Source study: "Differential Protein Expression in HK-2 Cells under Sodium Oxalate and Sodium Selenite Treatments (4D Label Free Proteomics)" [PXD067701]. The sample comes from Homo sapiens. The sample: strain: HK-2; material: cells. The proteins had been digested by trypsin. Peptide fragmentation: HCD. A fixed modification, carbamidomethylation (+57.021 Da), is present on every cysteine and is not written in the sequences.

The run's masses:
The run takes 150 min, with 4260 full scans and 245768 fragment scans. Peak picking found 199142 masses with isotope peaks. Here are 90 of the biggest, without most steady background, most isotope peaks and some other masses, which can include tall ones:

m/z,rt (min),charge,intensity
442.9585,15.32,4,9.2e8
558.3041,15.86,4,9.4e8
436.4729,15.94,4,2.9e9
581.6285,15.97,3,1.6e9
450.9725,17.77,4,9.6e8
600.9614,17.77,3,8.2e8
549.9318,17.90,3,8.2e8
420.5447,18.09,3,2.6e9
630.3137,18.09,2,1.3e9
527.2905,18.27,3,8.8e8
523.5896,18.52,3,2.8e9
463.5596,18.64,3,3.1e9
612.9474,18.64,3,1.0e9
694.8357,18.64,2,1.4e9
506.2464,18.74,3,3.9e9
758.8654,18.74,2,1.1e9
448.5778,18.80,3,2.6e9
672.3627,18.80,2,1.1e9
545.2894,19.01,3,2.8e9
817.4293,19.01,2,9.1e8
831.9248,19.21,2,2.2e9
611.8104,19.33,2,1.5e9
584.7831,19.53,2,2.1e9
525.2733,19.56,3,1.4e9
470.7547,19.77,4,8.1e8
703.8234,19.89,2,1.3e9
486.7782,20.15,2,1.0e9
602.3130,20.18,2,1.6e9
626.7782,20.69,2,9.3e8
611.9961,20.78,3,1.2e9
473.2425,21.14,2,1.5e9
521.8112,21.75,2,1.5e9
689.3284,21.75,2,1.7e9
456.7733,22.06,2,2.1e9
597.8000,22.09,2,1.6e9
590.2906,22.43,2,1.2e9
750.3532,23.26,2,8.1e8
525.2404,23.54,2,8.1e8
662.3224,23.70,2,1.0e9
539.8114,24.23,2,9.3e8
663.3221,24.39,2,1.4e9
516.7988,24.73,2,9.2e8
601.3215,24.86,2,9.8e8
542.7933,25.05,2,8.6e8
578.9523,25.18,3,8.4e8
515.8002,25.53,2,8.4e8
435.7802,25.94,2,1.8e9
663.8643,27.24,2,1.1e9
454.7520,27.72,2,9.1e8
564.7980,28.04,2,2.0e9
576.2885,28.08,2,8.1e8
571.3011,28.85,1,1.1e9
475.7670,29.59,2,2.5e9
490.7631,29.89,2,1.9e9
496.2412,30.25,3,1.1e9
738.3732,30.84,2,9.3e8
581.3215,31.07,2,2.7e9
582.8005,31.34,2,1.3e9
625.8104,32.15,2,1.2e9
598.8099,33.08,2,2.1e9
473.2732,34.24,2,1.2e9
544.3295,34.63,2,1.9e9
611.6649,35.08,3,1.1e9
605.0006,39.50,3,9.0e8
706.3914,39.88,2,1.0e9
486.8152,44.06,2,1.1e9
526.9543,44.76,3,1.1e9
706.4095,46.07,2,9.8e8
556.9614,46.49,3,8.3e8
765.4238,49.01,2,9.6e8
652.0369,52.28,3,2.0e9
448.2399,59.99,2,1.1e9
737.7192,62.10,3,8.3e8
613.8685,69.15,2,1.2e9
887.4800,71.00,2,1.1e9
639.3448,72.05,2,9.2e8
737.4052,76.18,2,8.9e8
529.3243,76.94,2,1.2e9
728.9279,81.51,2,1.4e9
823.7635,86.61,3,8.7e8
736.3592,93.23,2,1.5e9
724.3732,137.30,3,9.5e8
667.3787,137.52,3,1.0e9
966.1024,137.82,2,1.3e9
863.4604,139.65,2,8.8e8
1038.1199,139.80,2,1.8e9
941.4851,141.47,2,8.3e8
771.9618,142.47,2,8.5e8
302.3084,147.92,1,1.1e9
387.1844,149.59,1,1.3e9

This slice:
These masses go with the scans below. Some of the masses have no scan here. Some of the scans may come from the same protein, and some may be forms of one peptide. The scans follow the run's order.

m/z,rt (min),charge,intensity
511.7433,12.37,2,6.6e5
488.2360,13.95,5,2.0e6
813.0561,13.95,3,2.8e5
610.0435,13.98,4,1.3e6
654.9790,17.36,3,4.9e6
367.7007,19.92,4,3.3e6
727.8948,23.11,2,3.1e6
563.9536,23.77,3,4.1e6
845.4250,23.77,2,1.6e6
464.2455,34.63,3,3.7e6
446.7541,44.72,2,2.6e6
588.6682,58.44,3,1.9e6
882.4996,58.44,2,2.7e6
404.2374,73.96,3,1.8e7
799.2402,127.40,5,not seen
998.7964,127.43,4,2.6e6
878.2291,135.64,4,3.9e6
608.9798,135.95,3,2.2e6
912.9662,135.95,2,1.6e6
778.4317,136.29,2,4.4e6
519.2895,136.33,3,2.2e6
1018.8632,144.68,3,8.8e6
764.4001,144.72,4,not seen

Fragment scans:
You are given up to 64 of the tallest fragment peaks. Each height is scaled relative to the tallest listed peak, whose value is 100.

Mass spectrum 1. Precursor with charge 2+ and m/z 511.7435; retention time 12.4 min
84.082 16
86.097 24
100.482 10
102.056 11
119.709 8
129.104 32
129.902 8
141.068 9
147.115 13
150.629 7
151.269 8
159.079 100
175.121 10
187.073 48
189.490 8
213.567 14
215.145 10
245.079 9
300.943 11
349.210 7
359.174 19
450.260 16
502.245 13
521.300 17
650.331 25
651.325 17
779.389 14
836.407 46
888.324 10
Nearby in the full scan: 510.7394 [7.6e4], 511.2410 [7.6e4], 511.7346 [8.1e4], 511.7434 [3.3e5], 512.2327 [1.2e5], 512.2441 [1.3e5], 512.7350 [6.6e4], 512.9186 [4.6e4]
Annotation: Imm-K-NH3 (84.082), Imm-E (102.056), y_1-H2O (129.104), y_1 (147.115), a_2 (159.079), b_2 (187.073), y_3 (349.210), y_4 (450.260), y_5 (521.300), y_6 (650.331), y_7 (779.389), y_8 (836.407)
Proposed peptides: {"DAGEEATTTK": "99%"}
Source protein: Prolyl 4-hydroxylase subunit alpha-2 (P4HA2, O15460)

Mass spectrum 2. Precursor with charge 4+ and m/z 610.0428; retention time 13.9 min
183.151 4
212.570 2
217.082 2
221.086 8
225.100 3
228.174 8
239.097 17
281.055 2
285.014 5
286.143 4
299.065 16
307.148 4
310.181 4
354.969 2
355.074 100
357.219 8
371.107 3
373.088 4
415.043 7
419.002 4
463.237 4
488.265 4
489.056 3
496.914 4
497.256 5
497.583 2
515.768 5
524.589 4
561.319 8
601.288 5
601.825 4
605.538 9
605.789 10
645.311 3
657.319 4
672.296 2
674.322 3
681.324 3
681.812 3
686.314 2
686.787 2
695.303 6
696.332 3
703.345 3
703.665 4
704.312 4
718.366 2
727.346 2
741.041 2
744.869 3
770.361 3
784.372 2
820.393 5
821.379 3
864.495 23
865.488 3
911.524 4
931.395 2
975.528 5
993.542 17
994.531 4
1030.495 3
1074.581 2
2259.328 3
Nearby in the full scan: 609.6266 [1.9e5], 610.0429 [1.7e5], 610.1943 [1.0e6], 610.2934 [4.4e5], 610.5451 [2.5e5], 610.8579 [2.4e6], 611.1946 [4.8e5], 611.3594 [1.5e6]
Annotation: b_2 (217.082), y_2 (307.148), y_4 (463.237), y_13 3+ (496.914), y_9 2+ (515.768), precursor-H2O 4+ (605.538), precursor-NH3 4+ (605.789), y_6 (657.319), y_17 3+ (674.322), b_12-H2O 2+ (695.303), y_12 2+ (696.332), b_12 2+ (704.312), y_13 2+ (744.869), y_7 (820.393), b_8-H2O (931.395), y_9 (1030.495)
Proposed peptides: {"ESLSHEEHPHSHPLYGHGVCK": "90%"}
Source protein: Forkhead box protein P1 (FOXP1, Q9H334)

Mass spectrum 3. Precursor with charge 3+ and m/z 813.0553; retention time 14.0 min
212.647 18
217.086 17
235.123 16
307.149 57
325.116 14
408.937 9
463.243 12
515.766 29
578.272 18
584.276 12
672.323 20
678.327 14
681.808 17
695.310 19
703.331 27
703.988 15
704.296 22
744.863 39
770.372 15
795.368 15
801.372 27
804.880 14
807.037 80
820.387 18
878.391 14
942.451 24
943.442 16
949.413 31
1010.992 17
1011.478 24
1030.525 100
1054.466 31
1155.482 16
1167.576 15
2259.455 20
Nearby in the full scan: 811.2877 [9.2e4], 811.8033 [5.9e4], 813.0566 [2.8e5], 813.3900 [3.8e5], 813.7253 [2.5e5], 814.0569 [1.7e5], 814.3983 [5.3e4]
The same neutral mass as scan 2, in a different charge state and at about the same time. Recurring here: scan 2's b_2, b_12 2+, y_2, y_4, y_7, y_9 2+ and y_13 2+.
Annotation: b_2 (217.086), internal HP (235.123), y_2 (307.149), y_4 (463.243), y_9 2+ (515.766), b_12-H2O 2+ (695.310), y_18 3+ (703.331), b_12 2+ (704.296), y_13 2+ (744.863), y_14-NH3 2+ (804.880), precursor-H2O 3+ (807.037), y_7 (820.387), y_16 2+ (942.451), b_8 (949.413), y_17 2+ (1010.992), y_9 (1030.525), y_18 2+ (1054.466), y_10 (1167.576)
Proposed peptides: {"ESLSHEEHPHSHPLYGHGVCK": "90%"}
Source protein: Forkhead box protein P1 (FOXP1, Q9H334)

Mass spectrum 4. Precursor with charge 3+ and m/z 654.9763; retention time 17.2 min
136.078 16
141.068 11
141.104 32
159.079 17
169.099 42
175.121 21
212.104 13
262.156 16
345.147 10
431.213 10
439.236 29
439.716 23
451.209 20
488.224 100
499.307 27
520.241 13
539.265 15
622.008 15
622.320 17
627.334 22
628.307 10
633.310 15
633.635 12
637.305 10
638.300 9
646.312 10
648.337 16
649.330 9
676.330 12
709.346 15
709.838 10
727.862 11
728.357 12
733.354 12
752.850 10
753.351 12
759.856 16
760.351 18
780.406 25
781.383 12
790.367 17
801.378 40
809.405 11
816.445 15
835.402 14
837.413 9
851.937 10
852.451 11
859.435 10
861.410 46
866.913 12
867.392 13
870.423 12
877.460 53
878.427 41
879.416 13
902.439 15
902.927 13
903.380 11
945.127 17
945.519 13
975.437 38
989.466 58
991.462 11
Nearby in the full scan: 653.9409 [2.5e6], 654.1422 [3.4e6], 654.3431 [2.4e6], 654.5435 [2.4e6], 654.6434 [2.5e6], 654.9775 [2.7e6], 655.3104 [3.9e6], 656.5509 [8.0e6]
Annotation: nothing assigned
Proposed peptides: no reliable match

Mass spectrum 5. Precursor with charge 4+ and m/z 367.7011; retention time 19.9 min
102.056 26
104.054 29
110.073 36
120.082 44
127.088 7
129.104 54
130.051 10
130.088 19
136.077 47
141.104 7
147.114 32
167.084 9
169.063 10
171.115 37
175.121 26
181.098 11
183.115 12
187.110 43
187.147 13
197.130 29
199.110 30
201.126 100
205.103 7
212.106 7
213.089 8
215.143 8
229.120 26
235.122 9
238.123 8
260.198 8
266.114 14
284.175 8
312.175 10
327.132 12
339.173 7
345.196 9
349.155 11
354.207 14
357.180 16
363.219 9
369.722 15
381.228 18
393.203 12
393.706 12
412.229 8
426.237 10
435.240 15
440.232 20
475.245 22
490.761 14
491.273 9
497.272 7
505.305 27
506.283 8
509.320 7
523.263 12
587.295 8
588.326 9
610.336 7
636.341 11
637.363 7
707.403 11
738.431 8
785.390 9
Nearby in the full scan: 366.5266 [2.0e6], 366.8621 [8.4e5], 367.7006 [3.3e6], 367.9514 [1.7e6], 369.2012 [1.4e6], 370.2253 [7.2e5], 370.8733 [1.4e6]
Annotation: Imm-E (102.056), Imm-M (104.054), Imm-H (110.073), y_1-H2O (129.104), y_1-NH3 (130.088), y_1 (147.114), a_2 (201.126), b_2 (229.120), y_2 (284.175), b_3-H2O (339.173), b_3 (357.180), y_3-H2O (363.219), y_6 2+ (369.722), y_3 (381.228), y_7-H2O 2+ (426.237), y_7 2+ (435.240), y_8-H2O 2+ (490.761), internal QKPH (491.273), y_4 (509.320), y_6 (738.431)
Proposed peptides: {"DLQLEMTQKPHK": "99%"}
Source protein: Branched-chain-amino-acid aminotransferase, mitochondrial (BCAT2, O15382)

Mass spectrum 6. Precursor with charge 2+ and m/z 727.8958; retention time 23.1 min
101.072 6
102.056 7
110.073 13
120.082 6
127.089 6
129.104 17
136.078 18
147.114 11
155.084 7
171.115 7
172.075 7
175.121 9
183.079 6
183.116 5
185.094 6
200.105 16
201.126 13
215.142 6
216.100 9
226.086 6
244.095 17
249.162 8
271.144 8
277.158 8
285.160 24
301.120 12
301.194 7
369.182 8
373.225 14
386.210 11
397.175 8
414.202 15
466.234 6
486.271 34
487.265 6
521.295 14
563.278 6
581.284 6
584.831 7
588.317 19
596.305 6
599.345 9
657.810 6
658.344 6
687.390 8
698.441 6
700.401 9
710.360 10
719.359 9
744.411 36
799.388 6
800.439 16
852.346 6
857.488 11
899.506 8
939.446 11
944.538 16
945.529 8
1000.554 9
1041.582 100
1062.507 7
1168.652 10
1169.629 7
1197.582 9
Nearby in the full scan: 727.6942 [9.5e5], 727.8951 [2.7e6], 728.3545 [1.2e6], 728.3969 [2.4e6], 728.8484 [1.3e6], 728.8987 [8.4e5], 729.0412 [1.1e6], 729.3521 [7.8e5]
Annotation: Imm-Q (101.072), Imm-E (102.056), b_2 (171.115), y_1 (175.121), b_3 (285.160), internal GNE (301.120), y_3 (373.225), a_4 (386.210), b_4-NH3 (397.175), b_4 (414.202), y_10 2+ (521.295), y_5 (588.317), y_6 (687.390), y_7 (744.411), y_8 (857.488), y_10 (1041.582)
Proposed peptides: {"IGNEPSLGVSQPTR": "99%"}
Source protein: Branched-chain-amino-acid aminotransferase, mitochondrial (BCAT2, O15382)

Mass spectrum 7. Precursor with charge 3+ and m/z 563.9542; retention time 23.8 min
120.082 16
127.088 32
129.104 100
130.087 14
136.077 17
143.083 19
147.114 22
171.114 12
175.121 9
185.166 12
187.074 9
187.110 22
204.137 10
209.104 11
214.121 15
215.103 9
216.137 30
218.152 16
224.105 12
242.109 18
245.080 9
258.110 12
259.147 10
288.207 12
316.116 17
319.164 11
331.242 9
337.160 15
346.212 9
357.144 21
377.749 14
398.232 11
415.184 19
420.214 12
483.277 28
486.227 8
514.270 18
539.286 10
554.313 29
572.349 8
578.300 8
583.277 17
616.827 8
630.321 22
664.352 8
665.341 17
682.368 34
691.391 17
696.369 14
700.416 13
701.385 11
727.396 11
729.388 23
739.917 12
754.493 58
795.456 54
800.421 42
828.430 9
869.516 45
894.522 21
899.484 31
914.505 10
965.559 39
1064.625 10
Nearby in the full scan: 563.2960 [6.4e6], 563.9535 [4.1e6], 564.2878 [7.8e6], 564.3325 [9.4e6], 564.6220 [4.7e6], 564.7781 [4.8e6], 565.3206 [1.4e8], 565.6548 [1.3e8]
Annotation: y_1-H2O (129.104), y_1-NH3 (130.087), Imm-Y (136.077), b_2 (143.083), y_1 (147.114), b_3 (258.110), y_11 2+ (616.827), y_6 (691.391), y_7 (828.430), y_8 (899.484)
Proposed peptides: {"AADAEGYLAHPVNAYK": "90%"}
Source protein: Prolyl 4-hydroxylase subunit alpha-2 (P4HA2, O15460)

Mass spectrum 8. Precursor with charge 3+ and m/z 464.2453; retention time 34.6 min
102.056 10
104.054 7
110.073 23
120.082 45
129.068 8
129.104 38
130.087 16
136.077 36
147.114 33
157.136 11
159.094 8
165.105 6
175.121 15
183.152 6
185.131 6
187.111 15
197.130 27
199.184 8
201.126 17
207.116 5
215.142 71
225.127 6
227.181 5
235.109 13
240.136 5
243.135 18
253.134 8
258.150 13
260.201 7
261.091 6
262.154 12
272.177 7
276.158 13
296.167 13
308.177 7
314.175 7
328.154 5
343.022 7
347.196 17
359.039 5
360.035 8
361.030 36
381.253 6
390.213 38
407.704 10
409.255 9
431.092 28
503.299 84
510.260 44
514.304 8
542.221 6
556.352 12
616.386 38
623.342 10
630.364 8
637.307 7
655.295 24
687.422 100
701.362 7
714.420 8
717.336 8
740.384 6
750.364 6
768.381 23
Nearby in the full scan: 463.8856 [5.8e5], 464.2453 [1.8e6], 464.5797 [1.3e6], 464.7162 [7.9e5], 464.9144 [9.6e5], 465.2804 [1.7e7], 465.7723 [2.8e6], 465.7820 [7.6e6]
Annotation: Imm-E (102.056), Imm-M (104.054), Imm-H (110.073), y_1-H2O (129.104), y_1-NH3 (130.087), Imm-Y (136.077), y_1 (147.114), y_2-H2O (258.150), y_2 (276.158), b_3 (308.177), b_6 2+ (328.154), y_3 (347.196), y_4 (510.260), y_5 (623.342), b_6 (655.295), a_7 (740.384), b_7-H2O (750.364), b_7 (768.381)
Proposed peptides: {"IGHMTDLIYAEK": "99%"}
Source protein: Prolyl 4-hydroxylase subunit alpha-2 (P4HA2, O15460)

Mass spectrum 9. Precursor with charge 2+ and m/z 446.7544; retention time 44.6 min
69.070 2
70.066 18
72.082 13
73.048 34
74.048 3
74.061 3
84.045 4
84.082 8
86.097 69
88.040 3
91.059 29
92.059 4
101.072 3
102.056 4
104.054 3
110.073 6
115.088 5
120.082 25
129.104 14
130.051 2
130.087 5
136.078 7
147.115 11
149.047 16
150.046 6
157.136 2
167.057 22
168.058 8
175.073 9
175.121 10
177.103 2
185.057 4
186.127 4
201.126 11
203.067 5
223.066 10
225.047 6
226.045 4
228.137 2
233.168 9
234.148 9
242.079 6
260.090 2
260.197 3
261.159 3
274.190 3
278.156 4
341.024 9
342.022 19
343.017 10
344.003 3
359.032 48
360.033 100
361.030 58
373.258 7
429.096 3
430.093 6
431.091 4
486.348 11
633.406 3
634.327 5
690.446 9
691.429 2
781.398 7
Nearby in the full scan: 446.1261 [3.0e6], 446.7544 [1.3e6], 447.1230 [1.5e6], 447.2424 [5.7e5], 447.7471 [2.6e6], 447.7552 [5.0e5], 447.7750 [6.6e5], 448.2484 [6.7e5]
Annotation: Imm-V (72.082), Imm-L/I (86.097), a_1 (88.040), Imm-F (120.082), a_2 (175.073), y_1 (175.121), b_2-H2O (185.057), b_2 (203.067), b_3-H2O (242.079), b_3 (260.090), y_2 (274.190), y_3 (373.258), y_4 (486.348), y_5 (633.406), y_6 (690.446)
Proposed peptides: {"DSGFLVVR": "85%", "none of these": "15%"}
Source protein: Protein phosphatase PTC7 homolog (PPTC7, Q8NI37)

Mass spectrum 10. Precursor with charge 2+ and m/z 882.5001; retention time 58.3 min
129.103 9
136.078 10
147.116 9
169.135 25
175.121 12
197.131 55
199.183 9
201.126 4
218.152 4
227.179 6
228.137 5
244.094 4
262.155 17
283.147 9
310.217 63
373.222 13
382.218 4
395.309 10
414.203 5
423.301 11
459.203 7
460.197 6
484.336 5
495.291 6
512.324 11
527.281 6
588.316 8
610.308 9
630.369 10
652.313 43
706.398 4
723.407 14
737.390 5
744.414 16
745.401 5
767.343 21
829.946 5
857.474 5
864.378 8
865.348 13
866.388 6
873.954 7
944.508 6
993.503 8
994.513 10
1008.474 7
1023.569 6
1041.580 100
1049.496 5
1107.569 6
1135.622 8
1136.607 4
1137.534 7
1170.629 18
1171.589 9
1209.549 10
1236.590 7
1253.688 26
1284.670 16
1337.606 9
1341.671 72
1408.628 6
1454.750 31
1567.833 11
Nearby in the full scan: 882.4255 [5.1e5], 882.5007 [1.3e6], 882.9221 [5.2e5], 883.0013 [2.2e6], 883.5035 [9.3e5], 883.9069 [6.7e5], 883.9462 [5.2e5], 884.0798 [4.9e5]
Compared with scan 6, this peptide measures about 309.21 Da heavier. Recurring here: scan 6's y_1, y_3, y_5, y_7, y_8 and y_10. Shifted by that mass: that scan's b_4 to 723.407 (b_7 here).
Annotation: a_2 (169.135), y_1 (175.121), b_2 (197.131), internal LI-CO (199.183), internal SL (201.126), internal LI (227.179), internal NE (244.094), b_3 (310.217), y_3 (373.222), a_4 (395.309), internal IGNE (414.203), b_4 (423.301), y_5 (588.316), b_7-NH3 (706.398), b_7 (723.407), y_7 (744.414), y_8 (857.474), y_9 (944.508), y_10-H2O (1023.569), y_10 (1041.580), y_11 (1170.629), y_12 (1284.670), y_13 (1341.671), y_14 (1454.750), y_15 (1567.833)
Proposed peptides: {"PVLIGNEPSLGVSQPTR": "99%"}
Source protein: Branched-chain-amino-acid aminotransferase, mitochondrial (BCAT2, O15382)

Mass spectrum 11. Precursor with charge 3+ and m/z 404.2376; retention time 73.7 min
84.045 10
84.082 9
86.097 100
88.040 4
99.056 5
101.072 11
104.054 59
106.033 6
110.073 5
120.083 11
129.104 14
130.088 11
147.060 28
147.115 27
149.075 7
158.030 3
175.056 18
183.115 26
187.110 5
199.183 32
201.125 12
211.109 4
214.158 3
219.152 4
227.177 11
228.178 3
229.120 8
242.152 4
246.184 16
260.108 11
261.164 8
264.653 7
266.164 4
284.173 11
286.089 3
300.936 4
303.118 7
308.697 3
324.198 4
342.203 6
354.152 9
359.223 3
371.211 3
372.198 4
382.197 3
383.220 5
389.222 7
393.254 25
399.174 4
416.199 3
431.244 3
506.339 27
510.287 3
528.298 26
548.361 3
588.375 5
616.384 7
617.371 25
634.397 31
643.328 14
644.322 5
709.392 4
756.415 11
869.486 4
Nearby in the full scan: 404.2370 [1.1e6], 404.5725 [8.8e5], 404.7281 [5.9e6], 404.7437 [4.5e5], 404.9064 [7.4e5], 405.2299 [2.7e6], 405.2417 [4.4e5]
Annotation: nothing assigned
Proposed peptides: unknown

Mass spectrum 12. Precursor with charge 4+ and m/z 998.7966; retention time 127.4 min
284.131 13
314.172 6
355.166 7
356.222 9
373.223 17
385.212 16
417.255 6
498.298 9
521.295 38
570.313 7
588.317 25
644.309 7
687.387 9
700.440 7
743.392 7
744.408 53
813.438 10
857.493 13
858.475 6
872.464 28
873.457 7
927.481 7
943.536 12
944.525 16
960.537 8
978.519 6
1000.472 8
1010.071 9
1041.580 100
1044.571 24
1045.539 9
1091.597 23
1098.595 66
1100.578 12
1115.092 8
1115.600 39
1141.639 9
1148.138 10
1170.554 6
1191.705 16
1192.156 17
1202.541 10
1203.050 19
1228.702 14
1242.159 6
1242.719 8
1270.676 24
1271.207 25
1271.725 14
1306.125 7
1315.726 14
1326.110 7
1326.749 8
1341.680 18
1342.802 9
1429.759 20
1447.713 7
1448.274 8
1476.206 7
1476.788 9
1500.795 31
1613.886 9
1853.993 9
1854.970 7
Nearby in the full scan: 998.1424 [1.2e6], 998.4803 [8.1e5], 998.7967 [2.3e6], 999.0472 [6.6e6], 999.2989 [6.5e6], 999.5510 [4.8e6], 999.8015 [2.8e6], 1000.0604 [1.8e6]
Against scan 10, the neutral mass is about 2228.17 Da heavier. Shared peaks include that scan's y_3, y_5, y_7, y_8, y_9, y_10 and y_13.
Annotation: internal PDAA (355.166), b_3 (356.222), y_3 (373.223), y_10 2+ (521.295), b_5 (570.313), y_5 (588.317), y_6 (687.387), y_7 (744.408), b_7 (813.438), y_8 (857.493), y_9-NH3 (927.481), y_9 (944.525), y_18 2+ (960.537), b_18-H2O 2+ (978.519), y_19 2+ (1010.071), y_10 (1041.580), y_20 2+ (1091.597), b_9 (1098.595), b_20 2+ (1115.092), y_32 3+ (1141.639), y_21 2+ (1148.138), y_13 (1341.680)
Proposed peptides: {"LIEVDKDWVPDAAGTSLYVRPVLIGNEPSLGVSQPTR": "99%"}
Source protein: Branched-chain-amino-acid aminotransferase, mitochondrial (BCAT2, O15382)
Likely co-fragmented peptide: AAELIANSLATAGDGLIELR, 2+, precursor 999.56. Ions: b_4 (385.212), b_5 (498.298), y_6 (700.440), y_10 (1044.571), y_12 (1228.702), y_13 (1315.726)

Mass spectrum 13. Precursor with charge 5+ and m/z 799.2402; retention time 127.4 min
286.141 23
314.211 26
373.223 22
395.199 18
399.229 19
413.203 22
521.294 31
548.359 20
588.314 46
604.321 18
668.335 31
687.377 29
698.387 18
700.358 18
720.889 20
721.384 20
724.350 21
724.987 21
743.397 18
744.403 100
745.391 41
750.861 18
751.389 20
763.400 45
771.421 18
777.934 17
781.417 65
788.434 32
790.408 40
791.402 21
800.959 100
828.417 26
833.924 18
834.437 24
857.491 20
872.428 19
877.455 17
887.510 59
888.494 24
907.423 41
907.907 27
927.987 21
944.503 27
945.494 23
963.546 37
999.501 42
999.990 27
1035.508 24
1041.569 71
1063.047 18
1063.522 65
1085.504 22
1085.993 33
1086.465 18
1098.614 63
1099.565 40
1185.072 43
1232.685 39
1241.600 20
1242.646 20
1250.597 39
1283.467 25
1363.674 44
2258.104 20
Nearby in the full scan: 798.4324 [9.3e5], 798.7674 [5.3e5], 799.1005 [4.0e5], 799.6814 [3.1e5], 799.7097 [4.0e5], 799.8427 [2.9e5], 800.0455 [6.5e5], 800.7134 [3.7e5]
Same neutral mass as scan 12, in a different charge state and at about the same time. Shared peaks include that scan's y_3, y_5, y_6, y_7, y_8, y_10 and y_10 2+.
Annotation: y_5-NH3 2+ (286.141), y_3 (373.223), y_10 2+ (521.294), y_5 (588.314), y_6 (687.377), y_7 (744.403), y_8 (857.491), y_9 (944.503), b_8 (999.501), y_10 (1041.569), b_12-H2O (1363.674)
Proposed peptides: {"LIEVDKDWVPDAAGTSLYVRPVLIGNEPSLGVSQPTR": "60%", "none of these": "40%"}
Source protein: Branched-chain-amino-acid aminotransferase, mitochondrial (BCAT2, O15382), if the peptide is right

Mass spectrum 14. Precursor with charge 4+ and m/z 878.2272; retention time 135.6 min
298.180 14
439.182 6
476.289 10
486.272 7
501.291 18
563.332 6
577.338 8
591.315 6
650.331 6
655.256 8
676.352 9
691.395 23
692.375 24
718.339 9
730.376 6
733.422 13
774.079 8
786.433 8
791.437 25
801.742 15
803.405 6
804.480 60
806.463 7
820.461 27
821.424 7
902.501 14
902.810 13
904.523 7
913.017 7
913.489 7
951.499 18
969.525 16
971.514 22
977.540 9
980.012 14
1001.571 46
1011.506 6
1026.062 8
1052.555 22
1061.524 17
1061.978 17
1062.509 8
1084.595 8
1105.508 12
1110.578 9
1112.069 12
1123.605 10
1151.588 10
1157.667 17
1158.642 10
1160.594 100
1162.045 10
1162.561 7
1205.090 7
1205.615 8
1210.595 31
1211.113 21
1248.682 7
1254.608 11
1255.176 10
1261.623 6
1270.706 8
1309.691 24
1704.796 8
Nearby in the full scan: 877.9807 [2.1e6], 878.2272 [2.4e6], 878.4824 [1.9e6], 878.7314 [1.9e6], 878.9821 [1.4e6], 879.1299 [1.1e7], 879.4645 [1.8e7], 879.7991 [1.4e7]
Annotation: y_4 (476.289), y_9 2+ (501.291), b_5 (563.332), y_5 (591.315), b_6 (691.395), y_6 (692.375), y_7 (791.437), b_7 (804.480), y_25 3+ (902.810), y_8 (904.523), y_17 2+ (913.489), y_9 (1001.571), y_29 3+ (1052.555), b_20-NH3 2+ (1112.069), y_11 (1157.667), b_22 2+ (1205.615), b_23 2+ (1255.176)
Proposed peptides: {"LIQHAQIPPEDSEIITN[Deamidated]MAHLGVPIVTDSTLR": "75%", "none of these": "25%"}
Source protein: Syntaxin-binding protein 1 (STXBP1, P61764), if the peptide is right

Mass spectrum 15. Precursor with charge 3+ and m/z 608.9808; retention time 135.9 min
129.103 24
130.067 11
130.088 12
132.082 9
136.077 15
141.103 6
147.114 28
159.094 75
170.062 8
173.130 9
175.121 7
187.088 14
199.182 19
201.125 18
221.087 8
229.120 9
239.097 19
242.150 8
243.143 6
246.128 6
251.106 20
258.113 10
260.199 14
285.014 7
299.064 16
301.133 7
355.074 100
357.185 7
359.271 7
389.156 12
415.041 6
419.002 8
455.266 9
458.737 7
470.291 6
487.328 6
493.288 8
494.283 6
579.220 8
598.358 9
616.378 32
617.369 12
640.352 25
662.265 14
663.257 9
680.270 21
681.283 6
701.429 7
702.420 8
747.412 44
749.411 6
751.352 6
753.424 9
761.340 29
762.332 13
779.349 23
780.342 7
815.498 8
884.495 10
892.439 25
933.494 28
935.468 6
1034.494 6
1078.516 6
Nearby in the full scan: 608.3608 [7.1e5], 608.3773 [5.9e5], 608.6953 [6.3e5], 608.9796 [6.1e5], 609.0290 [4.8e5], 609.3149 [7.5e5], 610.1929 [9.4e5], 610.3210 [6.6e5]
Annotation: y_1-H2O (129.103), y_1-NH3 (130.088), Imm-Y (136.077), y_1 (147.114), Imm-W (159.094), internal TV-CO (173.130), internal TV (201.125), a_2 (251.106), internal EQ (258.113), y_2 (260.199), internal YH (301.133), y_3 (359.271), internal MEQ (389.156), y_7-NH3 2+ (458.737), y_4-NH3 (470.291), y_4 (487.328), b_4 (579.220), y_5-H2O (598.358), y_5 (616.378), b_5-H2O (662.265), b_5 (680.270), y_6 (747.412), a_6 (751.352), b_6-H2O (761.340), b_6 (779.349), b_7 (892.439), y_7 (933.494), b_8 (1078.516)
Proposed peptides: {"DYYHTVLWMEQVLK": "99%"}
Source protein: Prolyl 4-hydroxylase subunit alpha-2 (P4HA2, O15460)

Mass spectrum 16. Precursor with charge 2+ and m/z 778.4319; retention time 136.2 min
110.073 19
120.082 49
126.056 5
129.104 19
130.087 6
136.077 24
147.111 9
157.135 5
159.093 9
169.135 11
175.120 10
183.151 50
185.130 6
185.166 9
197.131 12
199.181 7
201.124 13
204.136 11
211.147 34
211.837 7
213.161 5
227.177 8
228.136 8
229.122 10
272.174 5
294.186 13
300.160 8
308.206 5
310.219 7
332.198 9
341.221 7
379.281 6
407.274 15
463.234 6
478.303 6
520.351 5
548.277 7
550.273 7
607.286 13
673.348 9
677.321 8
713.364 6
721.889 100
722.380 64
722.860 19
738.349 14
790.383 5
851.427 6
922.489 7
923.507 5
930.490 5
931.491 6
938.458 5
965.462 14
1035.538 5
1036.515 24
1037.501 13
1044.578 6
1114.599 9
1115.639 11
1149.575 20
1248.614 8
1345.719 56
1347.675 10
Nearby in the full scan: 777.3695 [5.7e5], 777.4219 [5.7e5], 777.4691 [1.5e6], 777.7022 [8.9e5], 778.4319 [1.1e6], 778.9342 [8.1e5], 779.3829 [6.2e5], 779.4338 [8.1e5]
Annotation: y_1-H2O (129.104), y_1-NH3 (130.087), y_1 (147.111), internal LA-CO (157.135), internal PV-CO (169.135), a_2 (183.151), internal LA (185.130), internal VL-CO (185.166), internal PV (197.131), y_2 (204.136), b_2 (211.147), internal VL (213.161), internal NL (228.136), internal PPV (294.186), y_4 (332.198), b_4 (407.274), y_5 (463.234), internal PPVLA (478.303), b_5 (520.351), y_6 (550.273), y_7 (607.286), y_14 2+ (673.348), y_15-NH3 2+ (713.364), y_15 2+ (721.889), y_8 (738.349), y_9 (851.427), y_10 (965.462), y_11 (1036.515), y_12 (1149.575), y_14 (1345.719)
Proposed peptides: {"LPPVLANLMGSMGAGK": "99%"}
Source protein: Serine/threonine-protein phosphatase 1 regulatory subunit 10 (PPP1R10, Q96QC0)

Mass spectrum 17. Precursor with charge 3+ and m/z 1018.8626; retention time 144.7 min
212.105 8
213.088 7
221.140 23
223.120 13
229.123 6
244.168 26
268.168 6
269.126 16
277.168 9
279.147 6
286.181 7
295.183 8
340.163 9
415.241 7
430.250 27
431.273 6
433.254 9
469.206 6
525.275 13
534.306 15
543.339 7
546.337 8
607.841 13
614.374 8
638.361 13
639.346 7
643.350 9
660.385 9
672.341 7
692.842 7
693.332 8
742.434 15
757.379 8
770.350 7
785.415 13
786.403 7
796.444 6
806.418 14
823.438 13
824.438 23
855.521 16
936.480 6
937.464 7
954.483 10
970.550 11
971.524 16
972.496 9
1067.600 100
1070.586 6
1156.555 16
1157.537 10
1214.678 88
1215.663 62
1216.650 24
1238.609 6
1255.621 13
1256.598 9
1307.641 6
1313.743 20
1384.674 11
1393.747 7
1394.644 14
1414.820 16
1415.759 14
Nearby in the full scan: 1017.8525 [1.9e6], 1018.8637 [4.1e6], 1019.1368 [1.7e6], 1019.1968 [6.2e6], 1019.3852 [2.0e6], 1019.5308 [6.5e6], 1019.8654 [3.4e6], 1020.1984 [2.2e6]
Annotation: internal PD (213.088), internal VE (229.123), y_2 (244.168), b_3-H2O (268.168), b_3 (286.181), b_4-H2O (415.241), y_3 (430.250), b_4 (433.254), internal PDLGAA (525.275), y_10 2+ (534.306), y_4 (543.339), b_5 (546.337), y_11 2+ (607.841), y_5 (614.374), b_6-NH3 (643.350), b_6 (660.385), y_7 (742.434), b_7-NH3 (806.418), b_7 (823.438), y_8 (855.521), b_8-H2O (936.480), b_8-NH3 (937.464), b_8 (954.483), y_9 (970.550), y_10 (1067.600), b_10 (1156.555), y_11 (1214.678), b_11-NH3 (1238.609), b_11 (1255.621), y_12 (1313.743), b_12 (1384.674)
Proposed peptides: {"LATFLNYMSDVEAGGATVFPDLGAAIWPK": "99%"}
Source protein: a variant or close relative of Prolyl 4-hydroxylase subunit alpha-2 (P4HA2, O15460)

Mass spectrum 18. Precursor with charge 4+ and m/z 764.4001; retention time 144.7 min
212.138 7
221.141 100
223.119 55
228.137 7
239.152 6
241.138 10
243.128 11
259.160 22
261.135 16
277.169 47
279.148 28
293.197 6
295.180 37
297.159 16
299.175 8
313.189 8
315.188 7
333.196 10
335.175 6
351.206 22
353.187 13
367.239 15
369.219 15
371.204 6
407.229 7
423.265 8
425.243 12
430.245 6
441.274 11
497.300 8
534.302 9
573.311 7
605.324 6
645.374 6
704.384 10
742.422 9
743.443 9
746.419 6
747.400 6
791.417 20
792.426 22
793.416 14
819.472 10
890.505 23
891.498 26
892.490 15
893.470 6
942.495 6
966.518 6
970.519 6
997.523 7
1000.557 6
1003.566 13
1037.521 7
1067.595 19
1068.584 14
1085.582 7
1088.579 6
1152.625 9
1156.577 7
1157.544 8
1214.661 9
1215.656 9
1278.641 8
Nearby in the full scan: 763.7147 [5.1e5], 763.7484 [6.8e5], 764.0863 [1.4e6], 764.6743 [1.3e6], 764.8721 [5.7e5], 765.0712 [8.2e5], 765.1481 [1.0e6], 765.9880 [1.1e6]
Same neutral mass as scan 17, at another charge and at about the same time. The peaks in common include scan 17's y_3, y_7, y_10, y_10 2+ and y_11.
Annotation: y_5-NH3 2+ (299.175), y_3 (430.245), y_10 2+ (534.302), y_7 (742.422), y_16-H2O 2+ (791.417), y_9 (970.519), y_10 (1067.595), y_11 (1214.661), y_11 M+1 (1215.656)
Proposed peptides: {"LATFLNYMSDVEAGGATVFPDLGAAIWPK": "60%", "none of these": "40%"}
Source protein: a variant or close relative of Prolyl 4-hydroxylase subunit alpha-2 (P4HA2, O15460), if the peptide is right

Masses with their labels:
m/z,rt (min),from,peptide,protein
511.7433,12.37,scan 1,DAGEEATTTK,P4HA2
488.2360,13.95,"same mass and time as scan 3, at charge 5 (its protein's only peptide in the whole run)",ESLSHEEHPHSHPLYGHGVCK,FOXP1 (rests on one peptide)
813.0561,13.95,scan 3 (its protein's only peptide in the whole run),ESLSHEEHPHSHPLYGHGVCK,FOXP1 (rests on one peptide)
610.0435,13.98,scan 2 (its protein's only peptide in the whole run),ESLSHEEHPHSHPLYGHGVCK,FOXP1 (rests on one peptide)
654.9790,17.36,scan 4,unknown,-
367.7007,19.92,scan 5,DLQLEMTQKPHK,BCAT2
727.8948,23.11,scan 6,IGNEPSLGVSQPTR,BCAT2
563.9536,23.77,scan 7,AADAEGYLAHPVNAYK,P4HA2
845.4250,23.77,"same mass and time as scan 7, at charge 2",AADAEGYLAHPVNAYK,P4HA2
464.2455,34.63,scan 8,IGHMTDLIYAEK,P4HA2
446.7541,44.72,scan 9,DSGFLVVR,PPTC7
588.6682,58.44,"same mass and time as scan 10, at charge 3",PVLIGNEPSLGVSQPTR,BCAT2
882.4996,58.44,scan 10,PVLIGNEPSLGVSQPTR,BCAT2
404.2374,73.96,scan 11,unknown,-
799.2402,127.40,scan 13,LIEVDKDWVPDAAGTSLYVRPVLIGNEPSLGVSQPTR (uncertain),"BCAT2, if the peptide is right"
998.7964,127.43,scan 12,LIEVDKDWVPDAAGTSLYVRPVLIGNEPSLGVSQPTR,BCAT2
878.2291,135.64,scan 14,LIQHAQIPPEDSEIITN[Deamidated]MAHLGVPIVTDSTLR (uncertain),"STXBP1, if the peptide is right"
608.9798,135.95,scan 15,DYYHTVLWMEQVLK,P4HA2
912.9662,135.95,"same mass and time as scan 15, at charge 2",DYYHTVLWMEQVLK,P4HA2
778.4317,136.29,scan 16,LPPVLANLMGSMGAGK,PPP1R10
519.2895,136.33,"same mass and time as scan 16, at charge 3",LPPVLANLMGSMGAGK,PPP1R10
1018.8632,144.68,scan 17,LATFLNYMSDVEAGGATVFPDLGAAIWPK,a variant or close relative of P4HA2
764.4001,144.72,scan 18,LATFLNYMSDVEAGGATVFPDLGAAIWPK (uncertain),"a variant or close relative of P4HA2, if the peptide is right"

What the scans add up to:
- Scans 1, 7, 8, 15 and 17: 5 peptides of Prolyl 4-hydroxylase subunit alpha-2 (P4HA2, O15460) or of its close relatives. Scan 18 may belong here too.
- Scans 5, 6, 10 and 12: 4 peptides of Branched-chain-amino-acid aminotransferase, mitochondrial (BCAT2, O15382). These scans cover residues 36-47 and 151-187 of its 392 residues. Scan 13 may belong here too.